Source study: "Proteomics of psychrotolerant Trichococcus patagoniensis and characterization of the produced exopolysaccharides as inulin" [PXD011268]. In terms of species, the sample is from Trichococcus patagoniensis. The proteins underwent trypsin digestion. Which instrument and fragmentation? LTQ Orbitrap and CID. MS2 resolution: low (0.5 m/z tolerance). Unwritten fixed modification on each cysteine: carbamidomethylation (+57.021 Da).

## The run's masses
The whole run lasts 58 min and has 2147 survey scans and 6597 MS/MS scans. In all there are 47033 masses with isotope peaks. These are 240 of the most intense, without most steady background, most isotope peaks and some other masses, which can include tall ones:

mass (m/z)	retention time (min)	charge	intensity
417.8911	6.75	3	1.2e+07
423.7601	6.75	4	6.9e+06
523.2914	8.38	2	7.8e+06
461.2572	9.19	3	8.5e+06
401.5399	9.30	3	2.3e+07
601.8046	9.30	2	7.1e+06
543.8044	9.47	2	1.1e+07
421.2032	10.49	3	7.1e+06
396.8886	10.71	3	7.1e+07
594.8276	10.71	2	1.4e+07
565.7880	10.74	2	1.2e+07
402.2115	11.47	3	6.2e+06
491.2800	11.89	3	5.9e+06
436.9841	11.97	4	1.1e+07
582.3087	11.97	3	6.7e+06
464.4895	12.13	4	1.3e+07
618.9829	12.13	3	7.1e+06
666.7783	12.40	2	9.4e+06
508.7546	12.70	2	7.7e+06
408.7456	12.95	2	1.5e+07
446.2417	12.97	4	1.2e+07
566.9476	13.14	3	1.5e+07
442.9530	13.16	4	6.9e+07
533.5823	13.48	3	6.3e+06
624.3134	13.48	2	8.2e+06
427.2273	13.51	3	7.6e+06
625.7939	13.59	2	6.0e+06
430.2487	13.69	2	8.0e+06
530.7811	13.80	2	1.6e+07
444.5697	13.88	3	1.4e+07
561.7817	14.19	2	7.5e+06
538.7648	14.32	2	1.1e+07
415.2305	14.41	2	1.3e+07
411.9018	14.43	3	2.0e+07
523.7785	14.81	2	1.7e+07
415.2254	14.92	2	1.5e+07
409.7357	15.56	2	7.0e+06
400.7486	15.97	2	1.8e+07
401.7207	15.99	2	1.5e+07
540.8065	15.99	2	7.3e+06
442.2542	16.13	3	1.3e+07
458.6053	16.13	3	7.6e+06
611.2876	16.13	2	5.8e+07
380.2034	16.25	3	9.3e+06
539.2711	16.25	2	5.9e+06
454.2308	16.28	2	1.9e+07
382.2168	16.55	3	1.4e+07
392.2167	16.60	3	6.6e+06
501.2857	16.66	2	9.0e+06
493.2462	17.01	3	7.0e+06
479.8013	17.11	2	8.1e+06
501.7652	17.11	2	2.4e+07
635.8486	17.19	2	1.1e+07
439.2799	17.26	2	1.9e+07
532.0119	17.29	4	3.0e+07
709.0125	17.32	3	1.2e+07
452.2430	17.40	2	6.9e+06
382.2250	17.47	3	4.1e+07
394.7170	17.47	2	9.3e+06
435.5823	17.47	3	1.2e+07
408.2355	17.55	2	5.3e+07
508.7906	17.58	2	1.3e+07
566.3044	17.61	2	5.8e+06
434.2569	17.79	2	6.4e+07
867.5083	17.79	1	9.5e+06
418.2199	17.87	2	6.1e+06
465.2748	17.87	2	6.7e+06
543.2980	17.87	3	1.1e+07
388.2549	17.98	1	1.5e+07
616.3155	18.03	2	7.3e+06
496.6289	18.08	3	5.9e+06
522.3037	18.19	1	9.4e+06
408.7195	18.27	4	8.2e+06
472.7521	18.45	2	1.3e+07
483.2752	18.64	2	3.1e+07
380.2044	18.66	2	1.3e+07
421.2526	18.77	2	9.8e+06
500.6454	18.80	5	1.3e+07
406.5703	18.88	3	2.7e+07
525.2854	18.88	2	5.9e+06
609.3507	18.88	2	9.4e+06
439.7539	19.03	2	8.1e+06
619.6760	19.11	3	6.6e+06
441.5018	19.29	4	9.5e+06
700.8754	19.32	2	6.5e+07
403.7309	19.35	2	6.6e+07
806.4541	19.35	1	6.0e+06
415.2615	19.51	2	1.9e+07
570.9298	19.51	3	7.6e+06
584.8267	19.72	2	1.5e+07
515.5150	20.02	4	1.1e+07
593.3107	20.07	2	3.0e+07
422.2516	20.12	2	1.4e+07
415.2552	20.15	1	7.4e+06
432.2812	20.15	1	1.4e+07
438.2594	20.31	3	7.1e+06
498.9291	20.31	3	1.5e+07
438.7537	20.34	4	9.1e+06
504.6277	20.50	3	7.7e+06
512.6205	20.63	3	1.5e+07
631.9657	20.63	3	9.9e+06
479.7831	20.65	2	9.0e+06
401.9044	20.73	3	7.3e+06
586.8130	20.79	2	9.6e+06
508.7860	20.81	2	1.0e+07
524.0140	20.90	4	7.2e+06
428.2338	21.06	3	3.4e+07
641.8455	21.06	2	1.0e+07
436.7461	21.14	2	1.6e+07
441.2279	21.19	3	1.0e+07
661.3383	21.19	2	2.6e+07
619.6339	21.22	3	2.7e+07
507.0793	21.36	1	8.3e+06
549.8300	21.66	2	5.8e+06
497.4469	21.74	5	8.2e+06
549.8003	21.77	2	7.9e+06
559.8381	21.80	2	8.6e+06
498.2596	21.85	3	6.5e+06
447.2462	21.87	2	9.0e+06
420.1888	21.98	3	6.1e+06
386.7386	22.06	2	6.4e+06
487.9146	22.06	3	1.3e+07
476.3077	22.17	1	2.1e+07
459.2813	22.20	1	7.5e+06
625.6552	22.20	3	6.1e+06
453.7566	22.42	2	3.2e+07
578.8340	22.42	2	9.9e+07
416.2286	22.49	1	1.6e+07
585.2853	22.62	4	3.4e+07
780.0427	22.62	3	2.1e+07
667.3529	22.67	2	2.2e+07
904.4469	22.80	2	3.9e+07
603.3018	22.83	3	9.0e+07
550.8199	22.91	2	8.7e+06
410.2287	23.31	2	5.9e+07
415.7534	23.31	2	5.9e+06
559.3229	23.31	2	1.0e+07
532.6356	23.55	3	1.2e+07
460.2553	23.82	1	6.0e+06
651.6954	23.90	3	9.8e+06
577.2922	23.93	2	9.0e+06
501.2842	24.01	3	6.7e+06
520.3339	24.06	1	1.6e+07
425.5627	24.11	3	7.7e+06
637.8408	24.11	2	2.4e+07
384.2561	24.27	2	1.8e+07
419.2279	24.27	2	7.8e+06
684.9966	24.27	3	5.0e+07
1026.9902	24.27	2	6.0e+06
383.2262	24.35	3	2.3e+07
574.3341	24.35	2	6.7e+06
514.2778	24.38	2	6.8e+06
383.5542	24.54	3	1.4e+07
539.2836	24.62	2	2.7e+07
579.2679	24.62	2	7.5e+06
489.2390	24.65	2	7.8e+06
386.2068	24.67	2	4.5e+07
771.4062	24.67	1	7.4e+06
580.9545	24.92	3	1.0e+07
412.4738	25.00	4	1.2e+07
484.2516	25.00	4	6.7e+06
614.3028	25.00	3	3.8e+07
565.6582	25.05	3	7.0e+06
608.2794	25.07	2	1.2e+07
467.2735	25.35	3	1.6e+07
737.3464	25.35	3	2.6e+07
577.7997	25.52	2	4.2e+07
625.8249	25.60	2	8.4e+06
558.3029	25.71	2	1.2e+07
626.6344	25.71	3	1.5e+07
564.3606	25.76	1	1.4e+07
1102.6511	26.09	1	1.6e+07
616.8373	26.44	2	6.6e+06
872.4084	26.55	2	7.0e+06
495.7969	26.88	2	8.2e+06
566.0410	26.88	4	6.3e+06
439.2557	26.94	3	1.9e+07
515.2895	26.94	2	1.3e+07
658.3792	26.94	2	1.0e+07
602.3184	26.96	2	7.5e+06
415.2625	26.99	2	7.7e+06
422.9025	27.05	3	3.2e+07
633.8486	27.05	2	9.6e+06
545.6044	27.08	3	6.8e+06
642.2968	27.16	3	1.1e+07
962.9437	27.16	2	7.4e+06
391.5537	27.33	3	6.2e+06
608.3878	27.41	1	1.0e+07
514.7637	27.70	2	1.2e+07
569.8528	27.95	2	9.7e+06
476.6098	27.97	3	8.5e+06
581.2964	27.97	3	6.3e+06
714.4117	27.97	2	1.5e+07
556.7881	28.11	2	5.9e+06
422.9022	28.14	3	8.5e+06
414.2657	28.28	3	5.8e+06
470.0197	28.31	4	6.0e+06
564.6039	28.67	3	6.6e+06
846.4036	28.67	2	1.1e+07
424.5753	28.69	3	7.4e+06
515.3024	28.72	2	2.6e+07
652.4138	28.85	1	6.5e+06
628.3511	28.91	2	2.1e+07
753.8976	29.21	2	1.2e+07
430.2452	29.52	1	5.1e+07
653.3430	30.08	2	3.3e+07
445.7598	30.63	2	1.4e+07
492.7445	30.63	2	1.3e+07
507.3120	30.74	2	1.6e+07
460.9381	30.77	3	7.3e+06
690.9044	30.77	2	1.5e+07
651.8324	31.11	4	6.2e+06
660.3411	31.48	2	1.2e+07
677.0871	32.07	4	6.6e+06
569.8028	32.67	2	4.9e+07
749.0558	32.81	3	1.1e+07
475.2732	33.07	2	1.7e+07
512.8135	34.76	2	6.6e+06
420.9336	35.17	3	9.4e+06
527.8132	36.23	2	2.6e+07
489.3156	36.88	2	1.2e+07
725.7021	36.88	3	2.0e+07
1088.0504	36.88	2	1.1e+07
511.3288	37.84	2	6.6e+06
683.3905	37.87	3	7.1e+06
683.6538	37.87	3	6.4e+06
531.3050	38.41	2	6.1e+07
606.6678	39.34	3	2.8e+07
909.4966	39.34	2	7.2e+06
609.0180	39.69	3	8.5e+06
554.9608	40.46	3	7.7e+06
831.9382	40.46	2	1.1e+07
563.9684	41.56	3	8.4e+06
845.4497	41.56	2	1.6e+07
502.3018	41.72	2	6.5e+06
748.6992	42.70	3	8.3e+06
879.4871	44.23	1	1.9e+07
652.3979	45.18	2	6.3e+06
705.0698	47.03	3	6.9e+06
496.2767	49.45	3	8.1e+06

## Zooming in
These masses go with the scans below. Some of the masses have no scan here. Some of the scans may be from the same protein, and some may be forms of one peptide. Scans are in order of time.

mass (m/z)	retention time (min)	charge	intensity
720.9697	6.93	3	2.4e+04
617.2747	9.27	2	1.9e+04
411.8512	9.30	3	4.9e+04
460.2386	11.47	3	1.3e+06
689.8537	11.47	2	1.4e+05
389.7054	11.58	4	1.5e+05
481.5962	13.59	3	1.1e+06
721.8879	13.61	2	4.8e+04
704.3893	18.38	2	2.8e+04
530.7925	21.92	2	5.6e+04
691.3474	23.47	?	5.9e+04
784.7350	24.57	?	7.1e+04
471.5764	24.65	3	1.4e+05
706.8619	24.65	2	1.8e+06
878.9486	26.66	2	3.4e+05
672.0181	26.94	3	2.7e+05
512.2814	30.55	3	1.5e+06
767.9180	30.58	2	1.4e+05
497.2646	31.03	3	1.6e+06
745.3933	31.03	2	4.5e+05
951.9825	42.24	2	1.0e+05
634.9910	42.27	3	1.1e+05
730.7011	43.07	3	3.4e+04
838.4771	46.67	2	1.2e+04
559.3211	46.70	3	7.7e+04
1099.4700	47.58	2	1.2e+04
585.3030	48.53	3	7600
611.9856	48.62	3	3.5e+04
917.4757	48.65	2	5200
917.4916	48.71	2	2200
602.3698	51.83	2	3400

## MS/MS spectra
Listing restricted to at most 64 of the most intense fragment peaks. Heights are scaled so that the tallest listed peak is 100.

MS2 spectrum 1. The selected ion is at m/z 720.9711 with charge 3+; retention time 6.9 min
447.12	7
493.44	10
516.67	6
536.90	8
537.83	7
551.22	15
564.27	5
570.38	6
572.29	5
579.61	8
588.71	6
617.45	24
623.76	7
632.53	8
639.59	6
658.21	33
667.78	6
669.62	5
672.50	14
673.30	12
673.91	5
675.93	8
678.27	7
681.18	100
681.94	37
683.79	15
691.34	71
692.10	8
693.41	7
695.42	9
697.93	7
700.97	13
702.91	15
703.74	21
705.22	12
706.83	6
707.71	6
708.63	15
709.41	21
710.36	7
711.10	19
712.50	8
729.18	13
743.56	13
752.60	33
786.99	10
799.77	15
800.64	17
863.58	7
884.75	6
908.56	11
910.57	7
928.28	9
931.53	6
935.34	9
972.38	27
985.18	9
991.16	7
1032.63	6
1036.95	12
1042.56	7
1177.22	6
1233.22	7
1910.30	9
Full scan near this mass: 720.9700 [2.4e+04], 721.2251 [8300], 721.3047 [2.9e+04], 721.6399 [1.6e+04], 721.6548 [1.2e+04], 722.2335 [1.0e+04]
ID: not identified

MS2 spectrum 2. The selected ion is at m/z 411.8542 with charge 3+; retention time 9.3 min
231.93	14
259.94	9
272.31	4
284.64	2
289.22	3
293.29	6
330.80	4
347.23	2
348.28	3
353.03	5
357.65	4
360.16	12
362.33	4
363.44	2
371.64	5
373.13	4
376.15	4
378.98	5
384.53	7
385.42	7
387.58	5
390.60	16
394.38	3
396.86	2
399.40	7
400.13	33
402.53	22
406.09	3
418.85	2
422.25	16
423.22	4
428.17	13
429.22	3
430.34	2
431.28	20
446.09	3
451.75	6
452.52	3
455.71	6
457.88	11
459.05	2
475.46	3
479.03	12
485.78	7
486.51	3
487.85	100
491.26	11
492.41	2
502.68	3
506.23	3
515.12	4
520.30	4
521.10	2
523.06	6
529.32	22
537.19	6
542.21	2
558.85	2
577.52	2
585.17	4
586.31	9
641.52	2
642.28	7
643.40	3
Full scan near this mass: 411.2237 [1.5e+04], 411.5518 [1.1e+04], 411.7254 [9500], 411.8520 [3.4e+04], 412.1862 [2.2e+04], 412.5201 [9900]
ID: CVLSNHM(+15.99)SNR (very strong, 99%)
Source protein: Putative protease (C8U37_103151, A0A2T5IPK9)
Fragment ions: 289.22 is y2, 376.15 is y3, 431.28 is y7^2, 487.85 is y8^2, 259.94 is b2, 373.13 is b3, 422.25 is y7-18^2

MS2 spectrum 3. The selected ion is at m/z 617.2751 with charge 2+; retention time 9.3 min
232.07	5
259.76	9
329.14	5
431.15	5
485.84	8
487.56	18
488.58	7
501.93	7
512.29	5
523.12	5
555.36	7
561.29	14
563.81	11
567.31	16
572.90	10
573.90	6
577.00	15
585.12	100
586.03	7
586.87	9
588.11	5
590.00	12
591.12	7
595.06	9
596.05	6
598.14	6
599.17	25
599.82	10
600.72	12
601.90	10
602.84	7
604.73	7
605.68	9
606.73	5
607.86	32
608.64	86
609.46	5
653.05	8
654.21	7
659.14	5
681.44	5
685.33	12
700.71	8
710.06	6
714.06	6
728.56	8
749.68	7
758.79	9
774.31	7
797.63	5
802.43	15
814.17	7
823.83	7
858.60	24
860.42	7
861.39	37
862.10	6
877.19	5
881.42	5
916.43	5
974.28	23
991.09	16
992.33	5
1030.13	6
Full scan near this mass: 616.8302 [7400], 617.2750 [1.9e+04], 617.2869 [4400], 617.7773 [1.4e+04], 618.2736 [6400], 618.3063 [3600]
ID: CVLSNHM(+15.99)SNR (strong, 95%)
Source protein: Putative protease (C8U37_103151, A0A2T5IPK9)
Fragment ions: 523.12 is y4, 774.31 is y6, 861.39 is y7, 431.15 is y7^2, 974.28 is y8, 232.07 is a2, 608.64 is prec-18^2

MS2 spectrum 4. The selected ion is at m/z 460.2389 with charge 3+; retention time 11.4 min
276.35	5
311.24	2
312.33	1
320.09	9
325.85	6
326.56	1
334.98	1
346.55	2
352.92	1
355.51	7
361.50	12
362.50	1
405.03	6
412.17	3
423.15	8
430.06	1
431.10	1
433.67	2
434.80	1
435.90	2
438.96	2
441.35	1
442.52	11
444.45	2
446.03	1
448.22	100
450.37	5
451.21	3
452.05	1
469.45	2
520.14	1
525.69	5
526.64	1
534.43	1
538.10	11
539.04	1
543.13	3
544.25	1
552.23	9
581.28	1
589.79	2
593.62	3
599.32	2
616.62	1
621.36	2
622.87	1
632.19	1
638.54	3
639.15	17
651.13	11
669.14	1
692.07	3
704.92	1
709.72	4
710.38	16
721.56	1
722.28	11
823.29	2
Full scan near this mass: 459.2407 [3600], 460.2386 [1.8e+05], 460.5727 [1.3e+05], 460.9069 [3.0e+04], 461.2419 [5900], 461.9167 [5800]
ID: EAQKVLASEM(+15.99)TR (very strong, 99%)
Source protein: Tyrosine--tRNA ligase (tyrS, A0A2T5IPC6)
Fragment ions: 276.35 is y2, 423.15 is y3, 552.23 is y4, 639.15 is y5, 320.09 is y5^2, 710.38 is y6, 412.17 is y7^2, 525.69 is y9^2, 589.79 is y10^2, 722.28 is b7-18

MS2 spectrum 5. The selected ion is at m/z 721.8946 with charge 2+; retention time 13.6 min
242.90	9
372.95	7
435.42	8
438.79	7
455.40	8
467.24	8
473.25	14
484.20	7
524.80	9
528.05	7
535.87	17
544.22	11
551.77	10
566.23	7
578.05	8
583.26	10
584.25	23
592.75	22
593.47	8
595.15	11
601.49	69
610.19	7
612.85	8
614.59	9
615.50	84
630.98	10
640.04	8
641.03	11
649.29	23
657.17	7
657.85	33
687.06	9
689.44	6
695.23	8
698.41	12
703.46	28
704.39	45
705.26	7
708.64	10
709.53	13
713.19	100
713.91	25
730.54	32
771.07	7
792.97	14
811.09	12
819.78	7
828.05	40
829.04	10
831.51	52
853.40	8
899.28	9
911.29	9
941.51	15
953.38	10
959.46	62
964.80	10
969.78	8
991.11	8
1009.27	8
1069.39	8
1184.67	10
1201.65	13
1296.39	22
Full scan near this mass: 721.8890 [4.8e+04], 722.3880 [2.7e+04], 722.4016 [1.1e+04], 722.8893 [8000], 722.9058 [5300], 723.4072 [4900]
ID: GAINQQTDAAGLRK (very strong, 99%)
Source protein: Tyrosine--tRNA ligase (tyrS, A0A2T5IPC6)
Fragment ions: 473.25 is y4, 544.22 is y5, 615.50 is y6, 730.54 is y7, 831.51 is y8, 959.46 is y9, 1201.65 is y11, 601.49 is y11^2, 657.85 is y12^2, 484.20 is b5, 828.05 is b8, 899.28 is b9, 455.40 is y4-18, 941.51 is y9-18, 1069.39 is y10-18, 467.24 is b5-17, 595.15 is b6-17, 695.23 is b7-18, 953.38 is b10-17, 1009.27 is b11-18, 584.25 is a6, 829.04 is b8+i

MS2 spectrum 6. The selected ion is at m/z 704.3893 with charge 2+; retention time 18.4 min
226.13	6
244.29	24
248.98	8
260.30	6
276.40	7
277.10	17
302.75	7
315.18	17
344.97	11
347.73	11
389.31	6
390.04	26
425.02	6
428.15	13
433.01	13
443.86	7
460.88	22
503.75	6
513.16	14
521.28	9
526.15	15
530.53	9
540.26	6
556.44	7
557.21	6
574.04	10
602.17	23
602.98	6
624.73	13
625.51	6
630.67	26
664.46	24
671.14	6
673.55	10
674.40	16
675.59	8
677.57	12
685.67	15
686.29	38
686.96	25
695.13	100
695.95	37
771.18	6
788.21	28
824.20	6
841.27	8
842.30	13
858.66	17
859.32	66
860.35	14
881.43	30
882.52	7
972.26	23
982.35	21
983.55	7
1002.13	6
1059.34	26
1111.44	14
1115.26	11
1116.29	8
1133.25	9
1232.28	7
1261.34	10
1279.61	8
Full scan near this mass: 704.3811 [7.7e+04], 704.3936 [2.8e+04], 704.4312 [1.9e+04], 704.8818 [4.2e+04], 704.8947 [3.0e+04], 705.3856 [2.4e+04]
ID: FGGSSLANGTQLKK (very strong, 99%)
Source protein: Aspartokinase (C8U37_105124, A0A2T5IN30)
Fragment ions: 674.40 is y6, 788.21 is y7, 859.32 is y8, 972.26 is y9, 1059.34 is y10, 630.67 is y13^2, 1133.25 is b12, 1261.34 is b13, 771.18 is y7-17, 841.27 is y8-18, 842.30 is y8-17, 1002.13 is b11-18, 1115.26 is b12-18, 602.17 is b7-18 or y12^2, 695.13 is prec-18^2, 675.59 is y6+i, 860.35 is y8+i

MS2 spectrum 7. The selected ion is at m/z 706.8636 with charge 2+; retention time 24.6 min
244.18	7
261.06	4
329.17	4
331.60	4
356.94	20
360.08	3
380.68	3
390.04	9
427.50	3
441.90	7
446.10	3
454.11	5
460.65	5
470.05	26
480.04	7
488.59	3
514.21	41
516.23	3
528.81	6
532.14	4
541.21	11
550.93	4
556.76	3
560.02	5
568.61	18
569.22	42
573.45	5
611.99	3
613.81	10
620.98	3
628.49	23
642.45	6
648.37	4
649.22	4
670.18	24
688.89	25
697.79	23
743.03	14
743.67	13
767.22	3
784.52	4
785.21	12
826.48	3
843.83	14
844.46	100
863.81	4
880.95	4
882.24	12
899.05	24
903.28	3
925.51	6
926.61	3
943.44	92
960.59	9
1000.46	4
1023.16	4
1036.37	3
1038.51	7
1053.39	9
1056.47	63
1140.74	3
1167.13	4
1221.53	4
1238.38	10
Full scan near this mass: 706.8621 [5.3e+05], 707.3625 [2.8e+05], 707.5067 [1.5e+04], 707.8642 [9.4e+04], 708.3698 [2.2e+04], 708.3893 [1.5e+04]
ID: DAGLLVTDNPGNAR (very strong, 99%)
Source protein: Aspartokinase (C8U37_105124, A0A2T5IN30)
Fragment ions: 360.08 is y3, 514.21 is y5, 628.49 is y6, 743.03 is y7, 844.46 is y8, 943.44 is y9, 1056.47 is y10, 528.81 is y10^2, 613.81 is y12^2, 649.22 is y13^2, 356.94 is b4, 470.05 is b5, 569.22 is b6, 670.18 is b7, 785.21 is b8, 1053.39 is b11, 1238.38 is b13, 1038.51 is y10-18, 767.22 is b8-18, 882.24 is b9-17, 1036.37 is b11-17, 1221.53 is b13-17, 329.17 is a4, 541.21 is a6, 697.79 is prec-18^2

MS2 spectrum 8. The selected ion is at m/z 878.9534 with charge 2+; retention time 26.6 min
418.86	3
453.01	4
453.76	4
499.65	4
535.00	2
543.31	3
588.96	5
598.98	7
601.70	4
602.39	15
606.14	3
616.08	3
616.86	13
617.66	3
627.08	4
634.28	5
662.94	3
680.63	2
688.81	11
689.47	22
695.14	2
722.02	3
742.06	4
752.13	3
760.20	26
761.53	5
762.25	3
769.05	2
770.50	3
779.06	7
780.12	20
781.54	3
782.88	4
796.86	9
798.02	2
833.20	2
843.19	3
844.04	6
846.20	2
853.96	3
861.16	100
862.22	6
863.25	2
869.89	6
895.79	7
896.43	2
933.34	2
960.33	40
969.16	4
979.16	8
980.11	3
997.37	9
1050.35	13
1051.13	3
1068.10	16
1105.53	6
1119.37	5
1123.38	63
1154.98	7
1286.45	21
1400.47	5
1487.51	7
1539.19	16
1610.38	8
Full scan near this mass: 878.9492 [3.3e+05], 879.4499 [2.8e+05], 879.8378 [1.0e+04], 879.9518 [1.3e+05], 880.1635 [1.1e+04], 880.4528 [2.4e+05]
ID: LGVSNYYVTASGNNVAK (very strong, 99%)
Source protein: D-aspartate ligase (C8U37_101106, A0A2T5IR18)
Fragment ions: 602.39 is y6, 689.47 is y7, 760.20 is y8, 861.16 is y9, 960.33 is y10, 1123.38 is y11, 1286.45 is y12, 1400.47 is y13, 1487.51 is y14, 634.28 is b6, 896.43 is b8, 997.37 is b9, 1068.10 is b10, 1610.38 is b16, 742.06 is y8-18, 843.19 is y9-18, 1105.53 is y11-18, 453.01 is b5-18, 616.08 is b6-18, 779.06 is b7-18, 780.12 is b7-17, 979.16 is b9-18, 1050.35 is b10-18, 606.14 is a6, 869.89 is prec-18^2, 862.22 is y9+i, 980.11 is b9-18+i

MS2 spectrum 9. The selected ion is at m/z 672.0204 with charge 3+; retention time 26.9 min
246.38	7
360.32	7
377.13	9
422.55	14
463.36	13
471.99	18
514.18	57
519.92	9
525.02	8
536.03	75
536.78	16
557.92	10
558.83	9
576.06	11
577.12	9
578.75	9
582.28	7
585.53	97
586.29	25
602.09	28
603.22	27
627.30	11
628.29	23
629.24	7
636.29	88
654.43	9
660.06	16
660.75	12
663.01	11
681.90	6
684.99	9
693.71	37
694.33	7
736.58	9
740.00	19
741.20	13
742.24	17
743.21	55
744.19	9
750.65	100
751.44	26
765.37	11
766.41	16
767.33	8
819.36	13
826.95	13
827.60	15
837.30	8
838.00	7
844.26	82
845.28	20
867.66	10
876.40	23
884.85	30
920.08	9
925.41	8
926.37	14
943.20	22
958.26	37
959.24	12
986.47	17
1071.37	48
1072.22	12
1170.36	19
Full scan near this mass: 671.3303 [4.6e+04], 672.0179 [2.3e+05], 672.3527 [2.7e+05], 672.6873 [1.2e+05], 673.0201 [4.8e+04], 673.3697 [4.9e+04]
Compared with scan 7, this peptide measures about 601.33 Da heavier. Shared peaks include that scan's y5, y6, y7, y8 and y9. Moved by the same mass: that scan's b4 to 958.26 (b9 here), b5 to 1071.37 (b10 here), b6 to 1170.36 (b11 here).
ID: YVNPKDAGLLVTDNPGNAR (very strong, 99%)
Source protein: Aspartokinase (C8U37_105124, A0A2T5IN30)
Fragment ions: 514.18 is y5, 628.29 is y6, 743.21 is y7, 844.26 is y8, 422.55 is y8^2, 943.20 is y9, 471.99 is y9^2, 377.13 is b3, 602.09 is b5, 958.26 is b9, 1071.37 is b10, 536.03 is b10^2, 1170.36 is b11, 636.29 is b12^2, 693.71 is b13^2, 750.65 is b14^2, 884.85 is b17^2, 925.41 is y9-18, 627.30 is b12-18^2, 585.53 is y11^2 or b11^2, 926.37 is y18^2 or y9-17, 629.24 is y6+i, 744.19 is y7+i, 959.24 is b9+i, 1072.22 is b10+i

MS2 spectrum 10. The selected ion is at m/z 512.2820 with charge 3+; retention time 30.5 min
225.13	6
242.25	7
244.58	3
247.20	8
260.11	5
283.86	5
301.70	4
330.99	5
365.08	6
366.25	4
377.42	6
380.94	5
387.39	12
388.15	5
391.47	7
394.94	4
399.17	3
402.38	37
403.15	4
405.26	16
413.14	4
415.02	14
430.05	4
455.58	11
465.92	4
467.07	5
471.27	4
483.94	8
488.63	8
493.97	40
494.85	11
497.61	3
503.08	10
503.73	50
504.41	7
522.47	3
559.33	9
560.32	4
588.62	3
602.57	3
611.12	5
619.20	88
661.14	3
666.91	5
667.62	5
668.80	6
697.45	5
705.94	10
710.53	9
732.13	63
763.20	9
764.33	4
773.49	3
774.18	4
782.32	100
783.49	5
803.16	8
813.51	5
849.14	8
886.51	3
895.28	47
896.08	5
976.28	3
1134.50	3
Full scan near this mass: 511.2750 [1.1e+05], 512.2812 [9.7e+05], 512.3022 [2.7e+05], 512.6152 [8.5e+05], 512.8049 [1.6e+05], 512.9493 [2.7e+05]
ID: VVHPLDAPFEVSPK (very strong, 99%)
Source protein: D-aspartate ligase (C8U37_101106, A0A2T5IR18)
Fragment ions: 430.05 is y4, 559.33 is y5, 705.94 is y6, 803.16 is y7, 402.38 is y7^2, 668.80 is y12^2, 661.14 is b6, 732.13 is b7, 976.28 is b9, 488.63 is b9^2, 602.57 is b11^2, 415.02 is b8^2 or b4-18, 560.32 is y5+i

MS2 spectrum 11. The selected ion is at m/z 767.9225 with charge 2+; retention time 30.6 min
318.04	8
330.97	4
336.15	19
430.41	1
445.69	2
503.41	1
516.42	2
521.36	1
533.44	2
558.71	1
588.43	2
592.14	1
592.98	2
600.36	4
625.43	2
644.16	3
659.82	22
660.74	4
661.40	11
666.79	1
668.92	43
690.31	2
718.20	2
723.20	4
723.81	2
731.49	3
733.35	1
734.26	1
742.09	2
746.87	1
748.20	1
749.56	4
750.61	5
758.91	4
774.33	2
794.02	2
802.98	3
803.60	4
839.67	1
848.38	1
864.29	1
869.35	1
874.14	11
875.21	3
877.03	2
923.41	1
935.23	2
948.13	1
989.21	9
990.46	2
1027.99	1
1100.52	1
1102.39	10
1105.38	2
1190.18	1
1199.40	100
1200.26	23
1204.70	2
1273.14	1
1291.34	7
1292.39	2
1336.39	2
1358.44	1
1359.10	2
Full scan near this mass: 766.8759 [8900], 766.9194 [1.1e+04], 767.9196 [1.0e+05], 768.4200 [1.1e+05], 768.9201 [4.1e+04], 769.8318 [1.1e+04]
ID: VVHPLDAPFEVSPK (very strong, 99%)
Source protein: D-aspartate ligase (C8U37_101106, A0A2T5IR18)
Fragment ions: 330.97 is y3, 874.14 is y8, 989.21 is y9, 1102.39 is y10, 1199.40 is y11, 600.36 is y11^2, 1336.39 is y12, 668.92 is y12^2, 718.20 is y13^2, 336.15 is b3, 661.40 is b6, 1105.38 is b10, 1291.34 is b12, 659.82 is y12-18^2, 318.04 is b3-18, 644.16 is b6-17, 758.91 is prec-18^2, 875.21 is y8+i, 1200.26 is y11+i, 1292.39 is b12+i

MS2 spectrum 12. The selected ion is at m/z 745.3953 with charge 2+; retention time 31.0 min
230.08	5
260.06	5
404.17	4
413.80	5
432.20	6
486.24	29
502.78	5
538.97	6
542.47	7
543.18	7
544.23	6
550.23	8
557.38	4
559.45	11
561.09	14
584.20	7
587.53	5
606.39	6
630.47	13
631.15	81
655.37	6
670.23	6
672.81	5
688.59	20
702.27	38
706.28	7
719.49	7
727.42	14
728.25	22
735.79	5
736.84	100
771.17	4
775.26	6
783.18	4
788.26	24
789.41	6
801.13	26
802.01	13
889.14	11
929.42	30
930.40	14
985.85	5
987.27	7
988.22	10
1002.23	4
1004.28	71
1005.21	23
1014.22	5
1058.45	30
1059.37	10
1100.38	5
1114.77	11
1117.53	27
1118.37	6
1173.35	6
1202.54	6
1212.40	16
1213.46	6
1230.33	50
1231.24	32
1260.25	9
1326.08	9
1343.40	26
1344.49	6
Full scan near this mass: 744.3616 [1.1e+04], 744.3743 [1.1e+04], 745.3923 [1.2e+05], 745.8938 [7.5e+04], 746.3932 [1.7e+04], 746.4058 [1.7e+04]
ID: NDSDEKVTDLLIK (very strong, 99%)
Source protein: Aspartokinase (C8U37_105124, A0A2T5IN30)
Fragment ions: 260.06 is y2, 486.24 is y4, 702.27 is y6, 801.13 is y7, 929.42 is y8, 1058.45 is y9, 1260.25 is y11, 631.15 is y11^2, 688.59 is y12^2, 230.08 is b2, 561.09 is b5, 788.26 is b7, 889.14 is b8, 1004.28 is b9, 1117.53 is b10, 1230.33 is b11, 1343.40 is b12, 584.20 is y5-17, 783.18 is y7-18, 543.18 is b5-18, 771.17 is b7-17, 987.27 is b9-17, 1100.38 is b10-17, 1212.40 is b11-18, 404.17 is a4, 789.41 is b7+i, 802.01 is y7+i, 930.40 is y8+i, 1005.21 is b9+i, 1059.37 is y9+i, 1118.37 is b10+i, 1231.24 is b11+i, 1344.49 is b12+i

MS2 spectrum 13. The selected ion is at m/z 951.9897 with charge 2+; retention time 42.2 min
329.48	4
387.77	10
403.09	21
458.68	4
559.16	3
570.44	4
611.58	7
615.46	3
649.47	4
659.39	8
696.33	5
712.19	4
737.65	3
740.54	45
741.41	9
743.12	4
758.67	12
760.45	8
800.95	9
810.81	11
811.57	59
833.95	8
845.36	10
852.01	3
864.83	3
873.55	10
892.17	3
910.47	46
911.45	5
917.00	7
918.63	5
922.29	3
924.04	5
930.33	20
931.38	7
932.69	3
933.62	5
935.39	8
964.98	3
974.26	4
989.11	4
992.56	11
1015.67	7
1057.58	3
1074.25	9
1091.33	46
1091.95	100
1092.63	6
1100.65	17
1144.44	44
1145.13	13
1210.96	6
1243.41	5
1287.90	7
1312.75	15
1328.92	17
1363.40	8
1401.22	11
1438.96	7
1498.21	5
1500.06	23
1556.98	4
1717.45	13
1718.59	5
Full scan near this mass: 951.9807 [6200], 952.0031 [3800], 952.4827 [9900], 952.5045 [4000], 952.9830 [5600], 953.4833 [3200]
ID: (+42.01)-SEEANSVSFVPVIVGGNR (very strong, 99%)
Source protein: D-aspartate ligase (C8U37_101106, A0A2T5IR18)
Fragment ions: 403.09 is y4, 615.46 is y6, 811.57 is y8, 910.47 is y9, 1057.58 is y10, 1144.44 is y11, 758.67 is y15^2, 387.77 is b3, 1092.63 is b10, 696.33 is y7-18, 1312.75 is y13-18, 1074.25 is b10-18, 911.45 is y9+i

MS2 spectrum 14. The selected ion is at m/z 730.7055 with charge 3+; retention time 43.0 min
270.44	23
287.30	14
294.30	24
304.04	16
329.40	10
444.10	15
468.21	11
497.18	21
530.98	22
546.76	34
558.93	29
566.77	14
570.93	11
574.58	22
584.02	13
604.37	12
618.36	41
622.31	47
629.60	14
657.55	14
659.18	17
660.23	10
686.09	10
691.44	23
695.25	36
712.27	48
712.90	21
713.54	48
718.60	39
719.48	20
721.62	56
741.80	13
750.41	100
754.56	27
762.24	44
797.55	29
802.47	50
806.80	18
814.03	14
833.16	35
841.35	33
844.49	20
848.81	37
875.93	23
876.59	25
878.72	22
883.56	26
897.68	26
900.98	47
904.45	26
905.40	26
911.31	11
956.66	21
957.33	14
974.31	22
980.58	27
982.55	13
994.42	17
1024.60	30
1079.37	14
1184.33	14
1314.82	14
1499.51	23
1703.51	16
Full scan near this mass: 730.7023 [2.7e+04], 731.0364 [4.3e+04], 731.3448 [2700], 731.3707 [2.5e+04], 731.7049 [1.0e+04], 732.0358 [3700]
ID: VLQSMDQVVENANALTAQMK (strong, 90%)
Source protein: Tyrosine--tRNA ligase (tyrS, A0A2T5IPC6)
Fragment ions: 691.44 is y6, 762.24 is y7, 695.25 is y13^2, 802.47 is b7, 622.31 is b11^2, 657.55 is b12^2, 1499.51 is b14, 750.41 is b14^2, 806.80 is b15^2, 956.66 is b18^2

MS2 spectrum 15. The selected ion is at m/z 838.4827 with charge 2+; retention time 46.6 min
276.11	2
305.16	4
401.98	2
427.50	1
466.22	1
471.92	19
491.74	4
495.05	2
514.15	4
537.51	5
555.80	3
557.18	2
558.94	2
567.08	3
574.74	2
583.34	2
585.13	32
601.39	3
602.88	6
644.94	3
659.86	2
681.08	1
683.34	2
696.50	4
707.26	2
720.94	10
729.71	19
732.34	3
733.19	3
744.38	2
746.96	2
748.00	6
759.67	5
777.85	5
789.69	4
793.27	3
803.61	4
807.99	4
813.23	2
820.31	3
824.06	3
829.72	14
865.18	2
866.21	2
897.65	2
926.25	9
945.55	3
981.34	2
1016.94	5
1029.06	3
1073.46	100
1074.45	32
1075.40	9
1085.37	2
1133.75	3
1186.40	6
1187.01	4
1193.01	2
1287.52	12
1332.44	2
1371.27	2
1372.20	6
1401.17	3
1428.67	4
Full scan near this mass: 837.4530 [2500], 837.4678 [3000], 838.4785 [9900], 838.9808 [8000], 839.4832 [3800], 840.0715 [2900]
ID: AFGLTIPLMLKADGTK (very strong, 99%)
Source protein: Tyrosine--tRNA ligase (tyrS, A0A2T5IPC6)
Fragment ions: 305.16 is y3, 732.34 is y7, 1073.46 is y10, 1287.52 is y12, 729.71 is y14^2, 1428.67 is b14, 471.92 is b5-18, 585.13 is b6-18, 926.25 is b9-18, 1074.45 is y10+i

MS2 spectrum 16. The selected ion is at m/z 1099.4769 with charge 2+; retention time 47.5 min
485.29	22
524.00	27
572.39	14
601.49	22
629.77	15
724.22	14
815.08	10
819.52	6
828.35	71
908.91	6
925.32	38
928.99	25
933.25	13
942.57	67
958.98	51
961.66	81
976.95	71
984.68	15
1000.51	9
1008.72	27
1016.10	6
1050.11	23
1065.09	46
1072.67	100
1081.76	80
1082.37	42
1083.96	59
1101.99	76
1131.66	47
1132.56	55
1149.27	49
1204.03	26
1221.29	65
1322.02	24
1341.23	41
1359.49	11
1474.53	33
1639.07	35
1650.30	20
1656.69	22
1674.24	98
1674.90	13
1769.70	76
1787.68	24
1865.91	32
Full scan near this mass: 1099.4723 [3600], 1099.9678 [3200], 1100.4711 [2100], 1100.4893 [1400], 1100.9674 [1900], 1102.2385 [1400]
ID: MGGSGNGGSGNTGDPLDSILNDY (strong, 90%)
Source protein: PTS system mannose-specific IIC component (C8U37_10882, A0A2T5IL07)
Fragment ions: 524.00 is y4, 724.22 is y6, 1221.29 is y11, 1865.91 is y19, 976.95 is b12, 1149.27 is b14, 1359.49 is b16, 1474.53 is b17, 1787.68 is b20, 1016.10 is b13-18

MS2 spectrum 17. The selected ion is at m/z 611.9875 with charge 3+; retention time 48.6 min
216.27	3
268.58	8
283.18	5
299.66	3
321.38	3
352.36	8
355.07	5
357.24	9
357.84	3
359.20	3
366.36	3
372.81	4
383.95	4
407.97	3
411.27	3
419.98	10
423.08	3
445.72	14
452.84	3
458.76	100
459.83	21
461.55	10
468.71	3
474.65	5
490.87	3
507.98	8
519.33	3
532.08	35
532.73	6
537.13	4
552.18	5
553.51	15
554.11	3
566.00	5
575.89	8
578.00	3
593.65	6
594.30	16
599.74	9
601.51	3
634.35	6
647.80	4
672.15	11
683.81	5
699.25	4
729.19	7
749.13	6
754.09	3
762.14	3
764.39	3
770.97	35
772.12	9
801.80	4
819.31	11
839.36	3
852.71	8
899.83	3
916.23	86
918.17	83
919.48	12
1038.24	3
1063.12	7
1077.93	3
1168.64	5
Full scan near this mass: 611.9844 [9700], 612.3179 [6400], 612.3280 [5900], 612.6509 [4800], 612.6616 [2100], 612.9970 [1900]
ID: DSKEVIVFPGFFGYTK (very strong, 99%)
Source protein: Aspartokinase (C8U37_105124, A0A2T5IN30)
Fragment ions: 762.14 is y6, 819.31 is y7, 916.23 is y8, 458.76 is y8^2, 1063.12 is y9, 532.08 is y9^2, 672.15 is b6, 770.97 is b7, 918.17 is b8, 507.98 is b9^2, 683.81 is b12^2, 754.09 is b7-17, 772.12 is b7+i

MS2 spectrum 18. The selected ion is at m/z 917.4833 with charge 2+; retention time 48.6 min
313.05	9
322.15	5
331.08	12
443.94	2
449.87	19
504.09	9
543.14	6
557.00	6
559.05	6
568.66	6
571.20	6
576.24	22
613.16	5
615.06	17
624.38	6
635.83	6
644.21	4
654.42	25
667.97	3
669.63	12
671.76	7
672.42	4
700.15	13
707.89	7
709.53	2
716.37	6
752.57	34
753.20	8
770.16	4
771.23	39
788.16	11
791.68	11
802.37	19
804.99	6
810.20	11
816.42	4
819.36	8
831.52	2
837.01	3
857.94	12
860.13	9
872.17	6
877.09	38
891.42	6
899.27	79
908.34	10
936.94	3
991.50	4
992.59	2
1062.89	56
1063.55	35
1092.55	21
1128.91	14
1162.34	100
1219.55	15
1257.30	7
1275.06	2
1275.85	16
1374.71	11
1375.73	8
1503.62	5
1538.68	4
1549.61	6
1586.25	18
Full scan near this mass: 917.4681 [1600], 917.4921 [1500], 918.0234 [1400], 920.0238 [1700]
The same neutral mass as scan 17, at another charge and at about the same time. Recurring here: scan 17's b6, b7, y7 and y9.
ID: DSKEVIVFPGFFGYTK (very strong, 99%)
Source protein: Aspartokinase (C8U37_105124, A0A2T5IN30)
Fragment ions: 615.06 is y5, 819.36 is y7, 1063.55 is y9, 1162.34 is y10, 1275.85 is y11, 1374.71 is y12, 1503.62 is y13, 752.57 is y13^2, 816.42 is y14^2, 860.13 is y15^2, 331.08 is b3, 559.05 is b5, 672.42 is b6, 771.23 is b7, 1219.55 is b11, 802.37 is y7-17, 899.27 is y8-17, 449.87 is y8-18^2, 313.05 is b3-18, 654.42 is b6-18, 753.20 is b7-18, 644.21 is a6, 908.34 is prec-18^2, 1375.73 is y12+i

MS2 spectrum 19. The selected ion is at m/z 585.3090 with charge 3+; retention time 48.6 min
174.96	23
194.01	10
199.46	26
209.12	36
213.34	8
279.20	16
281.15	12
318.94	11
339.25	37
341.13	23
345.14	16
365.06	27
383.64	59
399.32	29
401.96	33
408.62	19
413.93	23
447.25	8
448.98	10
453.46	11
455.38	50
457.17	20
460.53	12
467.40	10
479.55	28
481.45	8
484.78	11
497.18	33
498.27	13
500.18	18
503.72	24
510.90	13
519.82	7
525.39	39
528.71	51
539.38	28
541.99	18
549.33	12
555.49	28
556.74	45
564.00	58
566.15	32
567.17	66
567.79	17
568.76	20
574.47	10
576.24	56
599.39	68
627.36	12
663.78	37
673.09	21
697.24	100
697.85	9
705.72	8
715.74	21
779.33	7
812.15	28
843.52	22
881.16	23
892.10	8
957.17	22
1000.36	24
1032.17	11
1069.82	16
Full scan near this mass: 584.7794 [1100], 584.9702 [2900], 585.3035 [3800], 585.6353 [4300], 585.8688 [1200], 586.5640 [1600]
ID: ASGENNSAILVAAFFNK as its M+1 isotope (weak, 50%)
Source protein: Aspartokinase (C8U37_105124, A0A2T5IN30), if the peptide is right
Fragment ions: 697.24 is y6, 455.38 is y8^2, 345.14 is b4, 479.55 is b10^2, 528.71 is b11^2, 779.33 is y7-17, 413.93 is b9-18^2, 519.82 is b11-18^2, 555.49 is y4 or b12-18^2

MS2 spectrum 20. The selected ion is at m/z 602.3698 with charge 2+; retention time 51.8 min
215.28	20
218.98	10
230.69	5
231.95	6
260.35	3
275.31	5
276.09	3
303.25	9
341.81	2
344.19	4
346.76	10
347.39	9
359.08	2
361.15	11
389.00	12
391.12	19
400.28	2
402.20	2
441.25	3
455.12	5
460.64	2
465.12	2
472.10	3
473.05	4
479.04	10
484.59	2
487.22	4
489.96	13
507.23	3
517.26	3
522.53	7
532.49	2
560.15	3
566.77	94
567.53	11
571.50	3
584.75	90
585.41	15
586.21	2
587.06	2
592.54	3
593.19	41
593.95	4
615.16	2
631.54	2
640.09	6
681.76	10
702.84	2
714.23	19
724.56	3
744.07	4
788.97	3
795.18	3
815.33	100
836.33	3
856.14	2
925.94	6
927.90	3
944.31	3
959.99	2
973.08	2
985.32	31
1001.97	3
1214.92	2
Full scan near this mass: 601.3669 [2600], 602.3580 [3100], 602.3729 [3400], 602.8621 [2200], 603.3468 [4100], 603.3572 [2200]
ID: AFGLTIPLMLK (strong, 90%)
Source protein: Tyrosine--tRNA ligase (tyrS, A0A2T5IPC6)
Fragment ions: 391.12 is y3, 714.23 is y6, 815.33 is y7, 985.32 is y9, 566.77 is y10^2, 218.98 is b2, 389.00 is b4, 489.96 is b5, 944.31 is b9, 472.10 is b5-18, 795.18 is b8-18, 361.15 is a4, 593.19 is prec-18^2

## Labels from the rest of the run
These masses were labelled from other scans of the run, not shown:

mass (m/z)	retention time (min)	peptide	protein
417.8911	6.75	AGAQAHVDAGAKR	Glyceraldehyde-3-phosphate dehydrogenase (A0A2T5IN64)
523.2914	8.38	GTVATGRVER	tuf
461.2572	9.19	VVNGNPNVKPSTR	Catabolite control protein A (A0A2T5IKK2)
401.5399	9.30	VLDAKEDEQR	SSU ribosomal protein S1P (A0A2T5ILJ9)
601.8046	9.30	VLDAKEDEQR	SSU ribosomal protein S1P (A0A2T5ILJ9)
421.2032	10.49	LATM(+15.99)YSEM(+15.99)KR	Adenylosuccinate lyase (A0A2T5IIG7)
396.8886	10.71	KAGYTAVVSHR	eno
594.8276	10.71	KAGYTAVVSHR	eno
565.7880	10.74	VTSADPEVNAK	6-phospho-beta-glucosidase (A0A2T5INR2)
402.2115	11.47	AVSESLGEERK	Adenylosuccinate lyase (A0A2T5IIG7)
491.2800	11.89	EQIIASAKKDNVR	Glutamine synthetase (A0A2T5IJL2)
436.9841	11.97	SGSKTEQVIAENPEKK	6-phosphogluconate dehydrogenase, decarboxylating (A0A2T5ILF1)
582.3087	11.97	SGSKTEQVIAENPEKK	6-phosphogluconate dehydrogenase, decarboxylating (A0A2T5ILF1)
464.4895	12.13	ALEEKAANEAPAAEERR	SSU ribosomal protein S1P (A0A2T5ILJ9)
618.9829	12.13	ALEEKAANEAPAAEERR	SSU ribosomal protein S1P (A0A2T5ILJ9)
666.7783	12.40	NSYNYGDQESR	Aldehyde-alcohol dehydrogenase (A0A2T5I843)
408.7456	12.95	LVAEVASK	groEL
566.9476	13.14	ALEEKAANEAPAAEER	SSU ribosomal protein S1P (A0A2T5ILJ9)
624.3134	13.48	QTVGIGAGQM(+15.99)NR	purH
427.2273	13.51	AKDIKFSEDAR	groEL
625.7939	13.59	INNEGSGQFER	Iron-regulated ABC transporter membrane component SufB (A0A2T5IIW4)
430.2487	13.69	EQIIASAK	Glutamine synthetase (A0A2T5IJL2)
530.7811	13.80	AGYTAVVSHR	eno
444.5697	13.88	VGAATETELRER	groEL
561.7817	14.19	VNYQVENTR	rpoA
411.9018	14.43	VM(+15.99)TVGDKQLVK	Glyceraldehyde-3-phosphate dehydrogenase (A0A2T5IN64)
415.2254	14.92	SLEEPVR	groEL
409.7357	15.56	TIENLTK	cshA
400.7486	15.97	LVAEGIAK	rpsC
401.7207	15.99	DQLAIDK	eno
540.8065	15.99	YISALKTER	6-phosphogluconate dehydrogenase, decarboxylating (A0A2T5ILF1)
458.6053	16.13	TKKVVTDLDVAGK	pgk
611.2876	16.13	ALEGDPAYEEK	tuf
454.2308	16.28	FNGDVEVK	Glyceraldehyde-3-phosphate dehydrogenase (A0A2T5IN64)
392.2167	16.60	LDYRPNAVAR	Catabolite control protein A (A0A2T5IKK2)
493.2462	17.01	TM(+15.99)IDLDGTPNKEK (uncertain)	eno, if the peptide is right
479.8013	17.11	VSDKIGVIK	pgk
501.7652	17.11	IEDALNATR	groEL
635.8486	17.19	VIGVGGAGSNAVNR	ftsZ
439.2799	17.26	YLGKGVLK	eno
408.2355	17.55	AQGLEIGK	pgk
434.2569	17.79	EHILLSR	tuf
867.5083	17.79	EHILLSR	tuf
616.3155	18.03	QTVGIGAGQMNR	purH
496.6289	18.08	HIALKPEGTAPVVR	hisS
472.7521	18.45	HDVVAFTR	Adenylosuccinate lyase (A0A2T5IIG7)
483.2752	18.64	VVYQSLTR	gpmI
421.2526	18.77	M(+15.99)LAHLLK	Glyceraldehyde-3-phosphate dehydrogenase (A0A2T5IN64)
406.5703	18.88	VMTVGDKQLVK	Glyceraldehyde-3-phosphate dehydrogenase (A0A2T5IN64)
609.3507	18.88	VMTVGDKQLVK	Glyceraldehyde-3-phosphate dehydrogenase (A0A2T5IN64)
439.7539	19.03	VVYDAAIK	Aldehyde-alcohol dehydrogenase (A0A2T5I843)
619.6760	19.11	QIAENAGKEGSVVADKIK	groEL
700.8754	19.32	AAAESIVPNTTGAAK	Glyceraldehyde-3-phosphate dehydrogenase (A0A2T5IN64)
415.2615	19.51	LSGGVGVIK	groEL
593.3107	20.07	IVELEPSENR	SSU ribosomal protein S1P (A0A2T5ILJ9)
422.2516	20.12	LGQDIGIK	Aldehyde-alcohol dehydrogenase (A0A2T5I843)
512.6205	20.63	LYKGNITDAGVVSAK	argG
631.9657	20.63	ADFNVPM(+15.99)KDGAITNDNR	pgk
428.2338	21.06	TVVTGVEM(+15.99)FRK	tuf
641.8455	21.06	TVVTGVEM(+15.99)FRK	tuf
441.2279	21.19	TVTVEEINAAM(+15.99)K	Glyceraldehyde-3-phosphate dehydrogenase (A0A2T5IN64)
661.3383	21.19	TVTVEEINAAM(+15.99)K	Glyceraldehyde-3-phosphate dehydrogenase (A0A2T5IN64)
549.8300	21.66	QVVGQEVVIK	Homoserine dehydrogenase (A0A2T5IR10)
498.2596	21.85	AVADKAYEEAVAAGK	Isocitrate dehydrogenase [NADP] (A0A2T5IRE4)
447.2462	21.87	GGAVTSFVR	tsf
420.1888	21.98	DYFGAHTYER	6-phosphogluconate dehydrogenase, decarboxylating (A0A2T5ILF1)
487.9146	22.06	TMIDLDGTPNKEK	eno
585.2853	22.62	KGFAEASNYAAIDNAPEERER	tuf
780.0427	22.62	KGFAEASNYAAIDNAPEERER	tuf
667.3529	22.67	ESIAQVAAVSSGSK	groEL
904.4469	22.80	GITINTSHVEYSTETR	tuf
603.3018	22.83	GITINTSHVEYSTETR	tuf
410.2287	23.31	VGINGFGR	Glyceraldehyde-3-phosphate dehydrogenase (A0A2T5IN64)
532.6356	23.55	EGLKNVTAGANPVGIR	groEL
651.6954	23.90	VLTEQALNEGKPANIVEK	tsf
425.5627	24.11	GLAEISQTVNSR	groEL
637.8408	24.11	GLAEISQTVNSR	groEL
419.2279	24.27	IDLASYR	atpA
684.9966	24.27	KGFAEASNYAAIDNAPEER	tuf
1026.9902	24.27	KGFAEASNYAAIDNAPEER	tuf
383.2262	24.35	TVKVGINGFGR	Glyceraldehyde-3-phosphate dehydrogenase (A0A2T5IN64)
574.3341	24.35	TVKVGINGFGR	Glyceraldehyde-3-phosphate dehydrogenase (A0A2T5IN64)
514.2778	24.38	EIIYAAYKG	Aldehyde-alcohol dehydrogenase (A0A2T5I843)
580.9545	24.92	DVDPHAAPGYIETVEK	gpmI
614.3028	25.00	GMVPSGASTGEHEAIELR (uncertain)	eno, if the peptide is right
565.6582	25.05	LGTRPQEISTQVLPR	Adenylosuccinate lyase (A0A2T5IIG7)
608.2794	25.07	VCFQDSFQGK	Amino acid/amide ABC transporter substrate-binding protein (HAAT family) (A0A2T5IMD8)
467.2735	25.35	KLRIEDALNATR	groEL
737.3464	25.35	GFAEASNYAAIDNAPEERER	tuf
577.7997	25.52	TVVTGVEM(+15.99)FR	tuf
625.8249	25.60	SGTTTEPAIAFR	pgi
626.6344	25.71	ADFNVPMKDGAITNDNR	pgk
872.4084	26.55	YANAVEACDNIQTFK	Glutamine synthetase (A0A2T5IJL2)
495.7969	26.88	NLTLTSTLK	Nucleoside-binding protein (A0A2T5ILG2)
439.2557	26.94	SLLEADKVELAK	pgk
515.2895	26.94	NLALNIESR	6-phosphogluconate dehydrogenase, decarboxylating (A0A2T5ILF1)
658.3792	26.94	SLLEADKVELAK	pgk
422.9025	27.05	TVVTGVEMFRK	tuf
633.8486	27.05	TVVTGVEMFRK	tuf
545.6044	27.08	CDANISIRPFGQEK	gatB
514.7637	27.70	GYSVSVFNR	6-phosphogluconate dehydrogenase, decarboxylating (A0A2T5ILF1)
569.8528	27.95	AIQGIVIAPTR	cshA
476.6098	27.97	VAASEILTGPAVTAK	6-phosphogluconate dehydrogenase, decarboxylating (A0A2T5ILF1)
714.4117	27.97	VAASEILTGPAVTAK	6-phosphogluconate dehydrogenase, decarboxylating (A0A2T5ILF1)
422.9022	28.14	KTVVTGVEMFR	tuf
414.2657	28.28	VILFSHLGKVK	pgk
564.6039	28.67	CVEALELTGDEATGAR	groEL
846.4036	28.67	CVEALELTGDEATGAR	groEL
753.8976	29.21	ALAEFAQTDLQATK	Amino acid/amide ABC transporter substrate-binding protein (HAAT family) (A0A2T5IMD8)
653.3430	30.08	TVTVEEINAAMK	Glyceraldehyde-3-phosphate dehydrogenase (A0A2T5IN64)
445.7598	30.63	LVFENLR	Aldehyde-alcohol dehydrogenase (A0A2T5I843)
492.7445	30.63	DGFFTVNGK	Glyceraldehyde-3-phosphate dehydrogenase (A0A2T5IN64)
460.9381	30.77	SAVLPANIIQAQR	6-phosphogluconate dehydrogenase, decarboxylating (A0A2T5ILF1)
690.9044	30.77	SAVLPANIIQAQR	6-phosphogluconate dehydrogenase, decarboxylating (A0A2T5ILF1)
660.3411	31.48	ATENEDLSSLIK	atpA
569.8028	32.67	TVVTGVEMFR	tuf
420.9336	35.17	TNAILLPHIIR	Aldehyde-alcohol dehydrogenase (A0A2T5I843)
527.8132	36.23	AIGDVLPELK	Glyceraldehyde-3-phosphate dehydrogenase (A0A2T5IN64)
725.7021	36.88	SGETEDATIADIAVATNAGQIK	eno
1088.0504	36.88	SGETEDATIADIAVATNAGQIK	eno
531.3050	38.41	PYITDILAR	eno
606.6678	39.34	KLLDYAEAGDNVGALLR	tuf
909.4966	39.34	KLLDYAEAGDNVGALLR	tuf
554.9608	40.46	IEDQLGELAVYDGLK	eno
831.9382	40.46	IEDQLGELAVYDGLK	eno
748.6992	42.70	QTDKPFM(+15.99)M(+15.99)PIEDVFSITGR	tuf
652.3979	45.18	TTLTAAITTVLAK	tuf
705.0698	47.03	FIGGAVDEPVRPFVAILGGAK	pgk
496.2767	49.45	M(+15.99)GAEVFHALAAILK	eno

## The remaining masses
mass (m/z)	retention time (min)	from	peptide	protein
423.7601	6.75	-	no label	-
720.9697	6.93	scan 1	no label	-
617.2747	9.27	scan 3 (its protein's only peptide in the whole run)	CVLSNHM(+15.99)SNR	Putative protease (A0A2T5IPK9) (rests on one peptide)
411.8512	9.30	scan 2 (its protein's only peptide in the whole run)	CVLSNHM(+15.99)SNR	Putative protease (A0A2T5IPK9) (rests on one peptide)
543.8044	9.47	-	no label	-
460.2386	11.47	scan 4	EAQKVLASEM(+15.99)TR	tyrS
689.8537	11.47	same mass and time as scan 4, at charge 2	EAQKVLASEM(+15.99)TR	tyrS
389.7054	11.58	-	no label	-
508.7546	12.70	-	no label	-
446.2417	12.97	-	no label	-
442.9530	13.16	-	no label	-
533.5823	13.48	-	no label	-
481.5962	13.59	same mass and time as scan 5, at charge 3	GAINQQTDAAGLRK	tyrS
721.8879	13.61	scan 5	GAINQQTDAAGLRK	tyrS
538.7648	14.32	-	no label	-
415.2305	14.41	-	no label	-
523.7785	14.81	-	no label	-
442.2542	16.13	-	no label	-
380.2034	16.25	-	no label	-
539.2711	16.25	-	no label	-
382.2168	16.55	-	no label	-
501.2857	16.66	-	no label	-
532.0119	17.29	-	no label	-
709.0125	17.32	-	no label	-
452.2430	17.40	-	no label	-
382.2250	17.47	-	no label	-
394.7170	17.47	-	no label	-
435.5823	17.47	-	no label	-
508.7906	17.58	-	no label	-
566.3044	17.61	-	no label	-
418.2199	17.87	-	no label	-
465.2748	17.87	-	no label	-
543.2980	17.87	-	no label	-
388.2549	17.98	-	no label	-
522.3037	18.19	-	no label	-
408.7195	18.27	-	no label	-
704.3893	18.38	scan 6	FGGSSLANGTQLKK	Aspartokinase (A0A2T5IN30)
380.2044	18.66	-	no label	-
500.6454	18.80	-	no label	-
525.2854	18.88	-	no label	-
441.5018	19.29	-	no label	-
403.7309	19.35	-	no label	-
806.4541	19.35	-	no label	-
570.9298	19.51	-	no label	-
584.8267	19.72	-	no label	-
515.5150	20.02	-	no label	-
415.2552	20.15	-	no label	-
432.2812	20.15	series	likely an ethoxylated polymer, one of a series with steps of C2H4O	-
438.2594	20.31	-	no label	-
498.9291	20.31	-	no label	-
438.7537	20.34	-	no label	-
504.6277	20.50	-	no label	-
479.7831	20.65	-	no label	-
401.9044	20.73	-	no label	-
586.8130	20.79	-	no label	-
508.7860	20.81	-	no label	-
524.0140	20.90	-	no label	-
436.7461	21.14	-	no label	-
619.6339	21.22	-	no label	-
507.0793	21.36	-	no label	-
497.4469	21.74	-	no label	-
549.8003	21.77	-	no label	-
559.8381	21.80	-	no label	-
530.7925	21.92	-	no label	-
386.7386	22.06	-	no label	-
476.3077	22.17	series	likely an ethoxylated polymer, one of a series with steps of C2H4O	-
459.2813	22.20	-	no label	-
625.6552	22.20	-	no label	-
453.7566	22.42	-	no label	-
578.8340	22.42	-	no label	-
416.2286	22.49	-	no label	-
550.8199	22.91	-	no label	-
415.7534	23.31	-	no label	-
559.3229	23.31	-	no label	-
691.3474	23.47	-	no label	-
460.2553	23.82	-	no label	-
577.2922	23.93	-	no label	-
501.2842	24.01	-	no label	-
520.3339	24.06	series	likely an ethoxylated polymer, one of a series with steps of C2H4O	-
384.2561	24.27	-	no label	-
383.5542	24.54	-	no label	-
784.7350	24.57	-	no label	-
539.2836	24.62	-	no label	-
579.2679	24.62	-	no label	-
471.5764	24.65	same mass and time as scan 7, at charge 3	DAGLLVTDNPGNAR	Aspartokinase (A0A2T5IN30)
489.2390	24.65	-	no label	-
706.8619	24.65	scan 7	DAGLLVTDNPGNAR	Aspartokinase (A0A2T5IN30)
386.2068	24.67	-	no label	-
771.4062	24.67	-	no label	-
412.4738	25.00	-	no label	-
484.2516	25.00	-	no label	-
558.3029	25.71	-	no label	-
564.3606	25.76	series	likely an ethoxylated polymer, one of a series with steps of C2H4O	-
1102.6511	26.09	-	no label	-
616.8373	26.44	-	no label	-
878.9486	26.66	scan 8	LGVSNYYVTASGNNVAK	D-aspartate ligase (A0A2T5IR18)
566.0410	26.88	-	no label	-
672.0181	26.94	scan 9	YVNPKDAGLLVTDNPGNAR	Aspartokinase (A0A2T5IN30)
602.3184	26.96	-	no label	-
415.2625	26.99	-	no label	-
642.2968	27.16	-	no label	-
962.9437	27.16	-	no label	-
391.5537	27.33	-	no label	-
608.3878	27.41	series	likely an ethoxylated polymer, one of a series with steps of C2H4O	-
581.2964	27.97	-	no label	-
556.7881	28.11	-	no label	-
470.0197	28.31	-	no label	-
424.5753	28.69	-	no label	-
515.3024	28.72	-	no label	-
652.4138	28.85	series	likely an ethoxylated polymer, one of a series with steps of C2H4O	-
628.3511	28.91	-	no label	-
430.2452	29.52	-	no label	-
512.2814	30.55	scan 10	VVHPLDAPFEVSPK	D-aspartate ligase (A0A2T5IR18)
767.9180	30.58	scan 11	VVHPLDAPFEVSPK	D-aspartate ligase (A0A2T5IR18)
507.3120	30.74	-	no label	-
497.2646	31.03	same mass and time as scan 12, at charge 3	NDSDEKVTDLLIK	Aspartokinase (A0A2T5IN30)
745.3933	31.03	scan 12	NDSDEKVTDLLIK	Aspartokinase (A0A2T5IN30)
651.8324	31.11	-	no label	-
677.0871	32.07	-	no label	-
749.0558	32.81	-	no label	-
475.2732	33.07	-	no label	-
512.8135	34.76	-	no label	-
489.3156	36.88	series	likely an ethoxylated polymer, one of a series with steps of C2H4O	-
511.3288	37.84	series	likely an ethoxylated polymer, one of a series with steps of C2H4O	-
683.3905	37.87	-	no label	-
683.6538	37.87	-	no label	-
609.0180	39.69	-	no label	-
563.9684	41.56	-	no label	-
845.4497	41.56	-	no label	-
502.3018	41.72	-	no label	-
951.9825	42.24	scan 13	(+42.01)-SEEANSVSFVPVIVGGNR	D-aspartate ligase (A0A2T5IR18)
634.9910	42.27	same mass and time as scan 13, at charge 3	(+42.01)-SEEANSVSFVPVIVGGNR	D-aspartate ligase (A0A2T5IR18)
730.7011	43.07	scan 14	VLQSMDQVVENANALTAQMK	tyrS
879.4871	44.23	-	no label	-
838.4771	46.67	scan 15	AFGLTIPLMLKADGTK	tyrS
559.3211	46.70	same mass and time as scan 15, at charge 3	AFGLTIPLMLKADGTK	tyrS
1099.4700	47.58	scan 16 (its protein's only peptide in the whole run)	MGGSGNGGSGNTGDPLDSILNDY	PTS system mannose-specific IIC component (A0A2T5IL07) (rests on one peptide)
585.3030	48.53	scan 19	ASGENNSAILVAAFFNK as its M+1 isotope (uncertain)	Aspartokinase (A0A2T5IN30), if the peptide is right
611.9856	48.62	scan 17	DSKEVIVFPGFFGYTK	Aspartokinase (A0A2T5IN30)
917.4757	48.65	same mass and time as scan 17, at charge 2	DSKEVIVFPGFFGYTK	Aspartokinase (A0A2T5IN30)
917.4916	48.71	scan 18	DSKEVIVFPGFFGYTK	Aspartokinase (A0A2T5IN30)
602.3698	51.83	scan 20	AFGLTIPLMLK	tyrS

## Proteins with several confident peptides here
- Scans 4, 5, 14, 15 and 20: 5 peptides of Tyrosine--tRNA ligase (tyrS, A0A2T5IPC6). These scans cover residues 11-24, 87-106, 215-230 and 293-304 of its 420 residues.
- Scans 6, 7, 9, 12, 17 and 18: 5 peptides of Aspartokinase (C8U37_105124, A0A2T5IN30). These scans cover residues 6-19, 42-54, 140-158 and 172-187 of its 453 residues. Scan 19 may belong here too.
- Scans 8, 10, 11 and 13: 3 peptides of D-aspartate ligase (C8U37_101106, A0A2T5IR18). These scans cover residues 2-19, 300-316 and 369-382 of its 405 residues.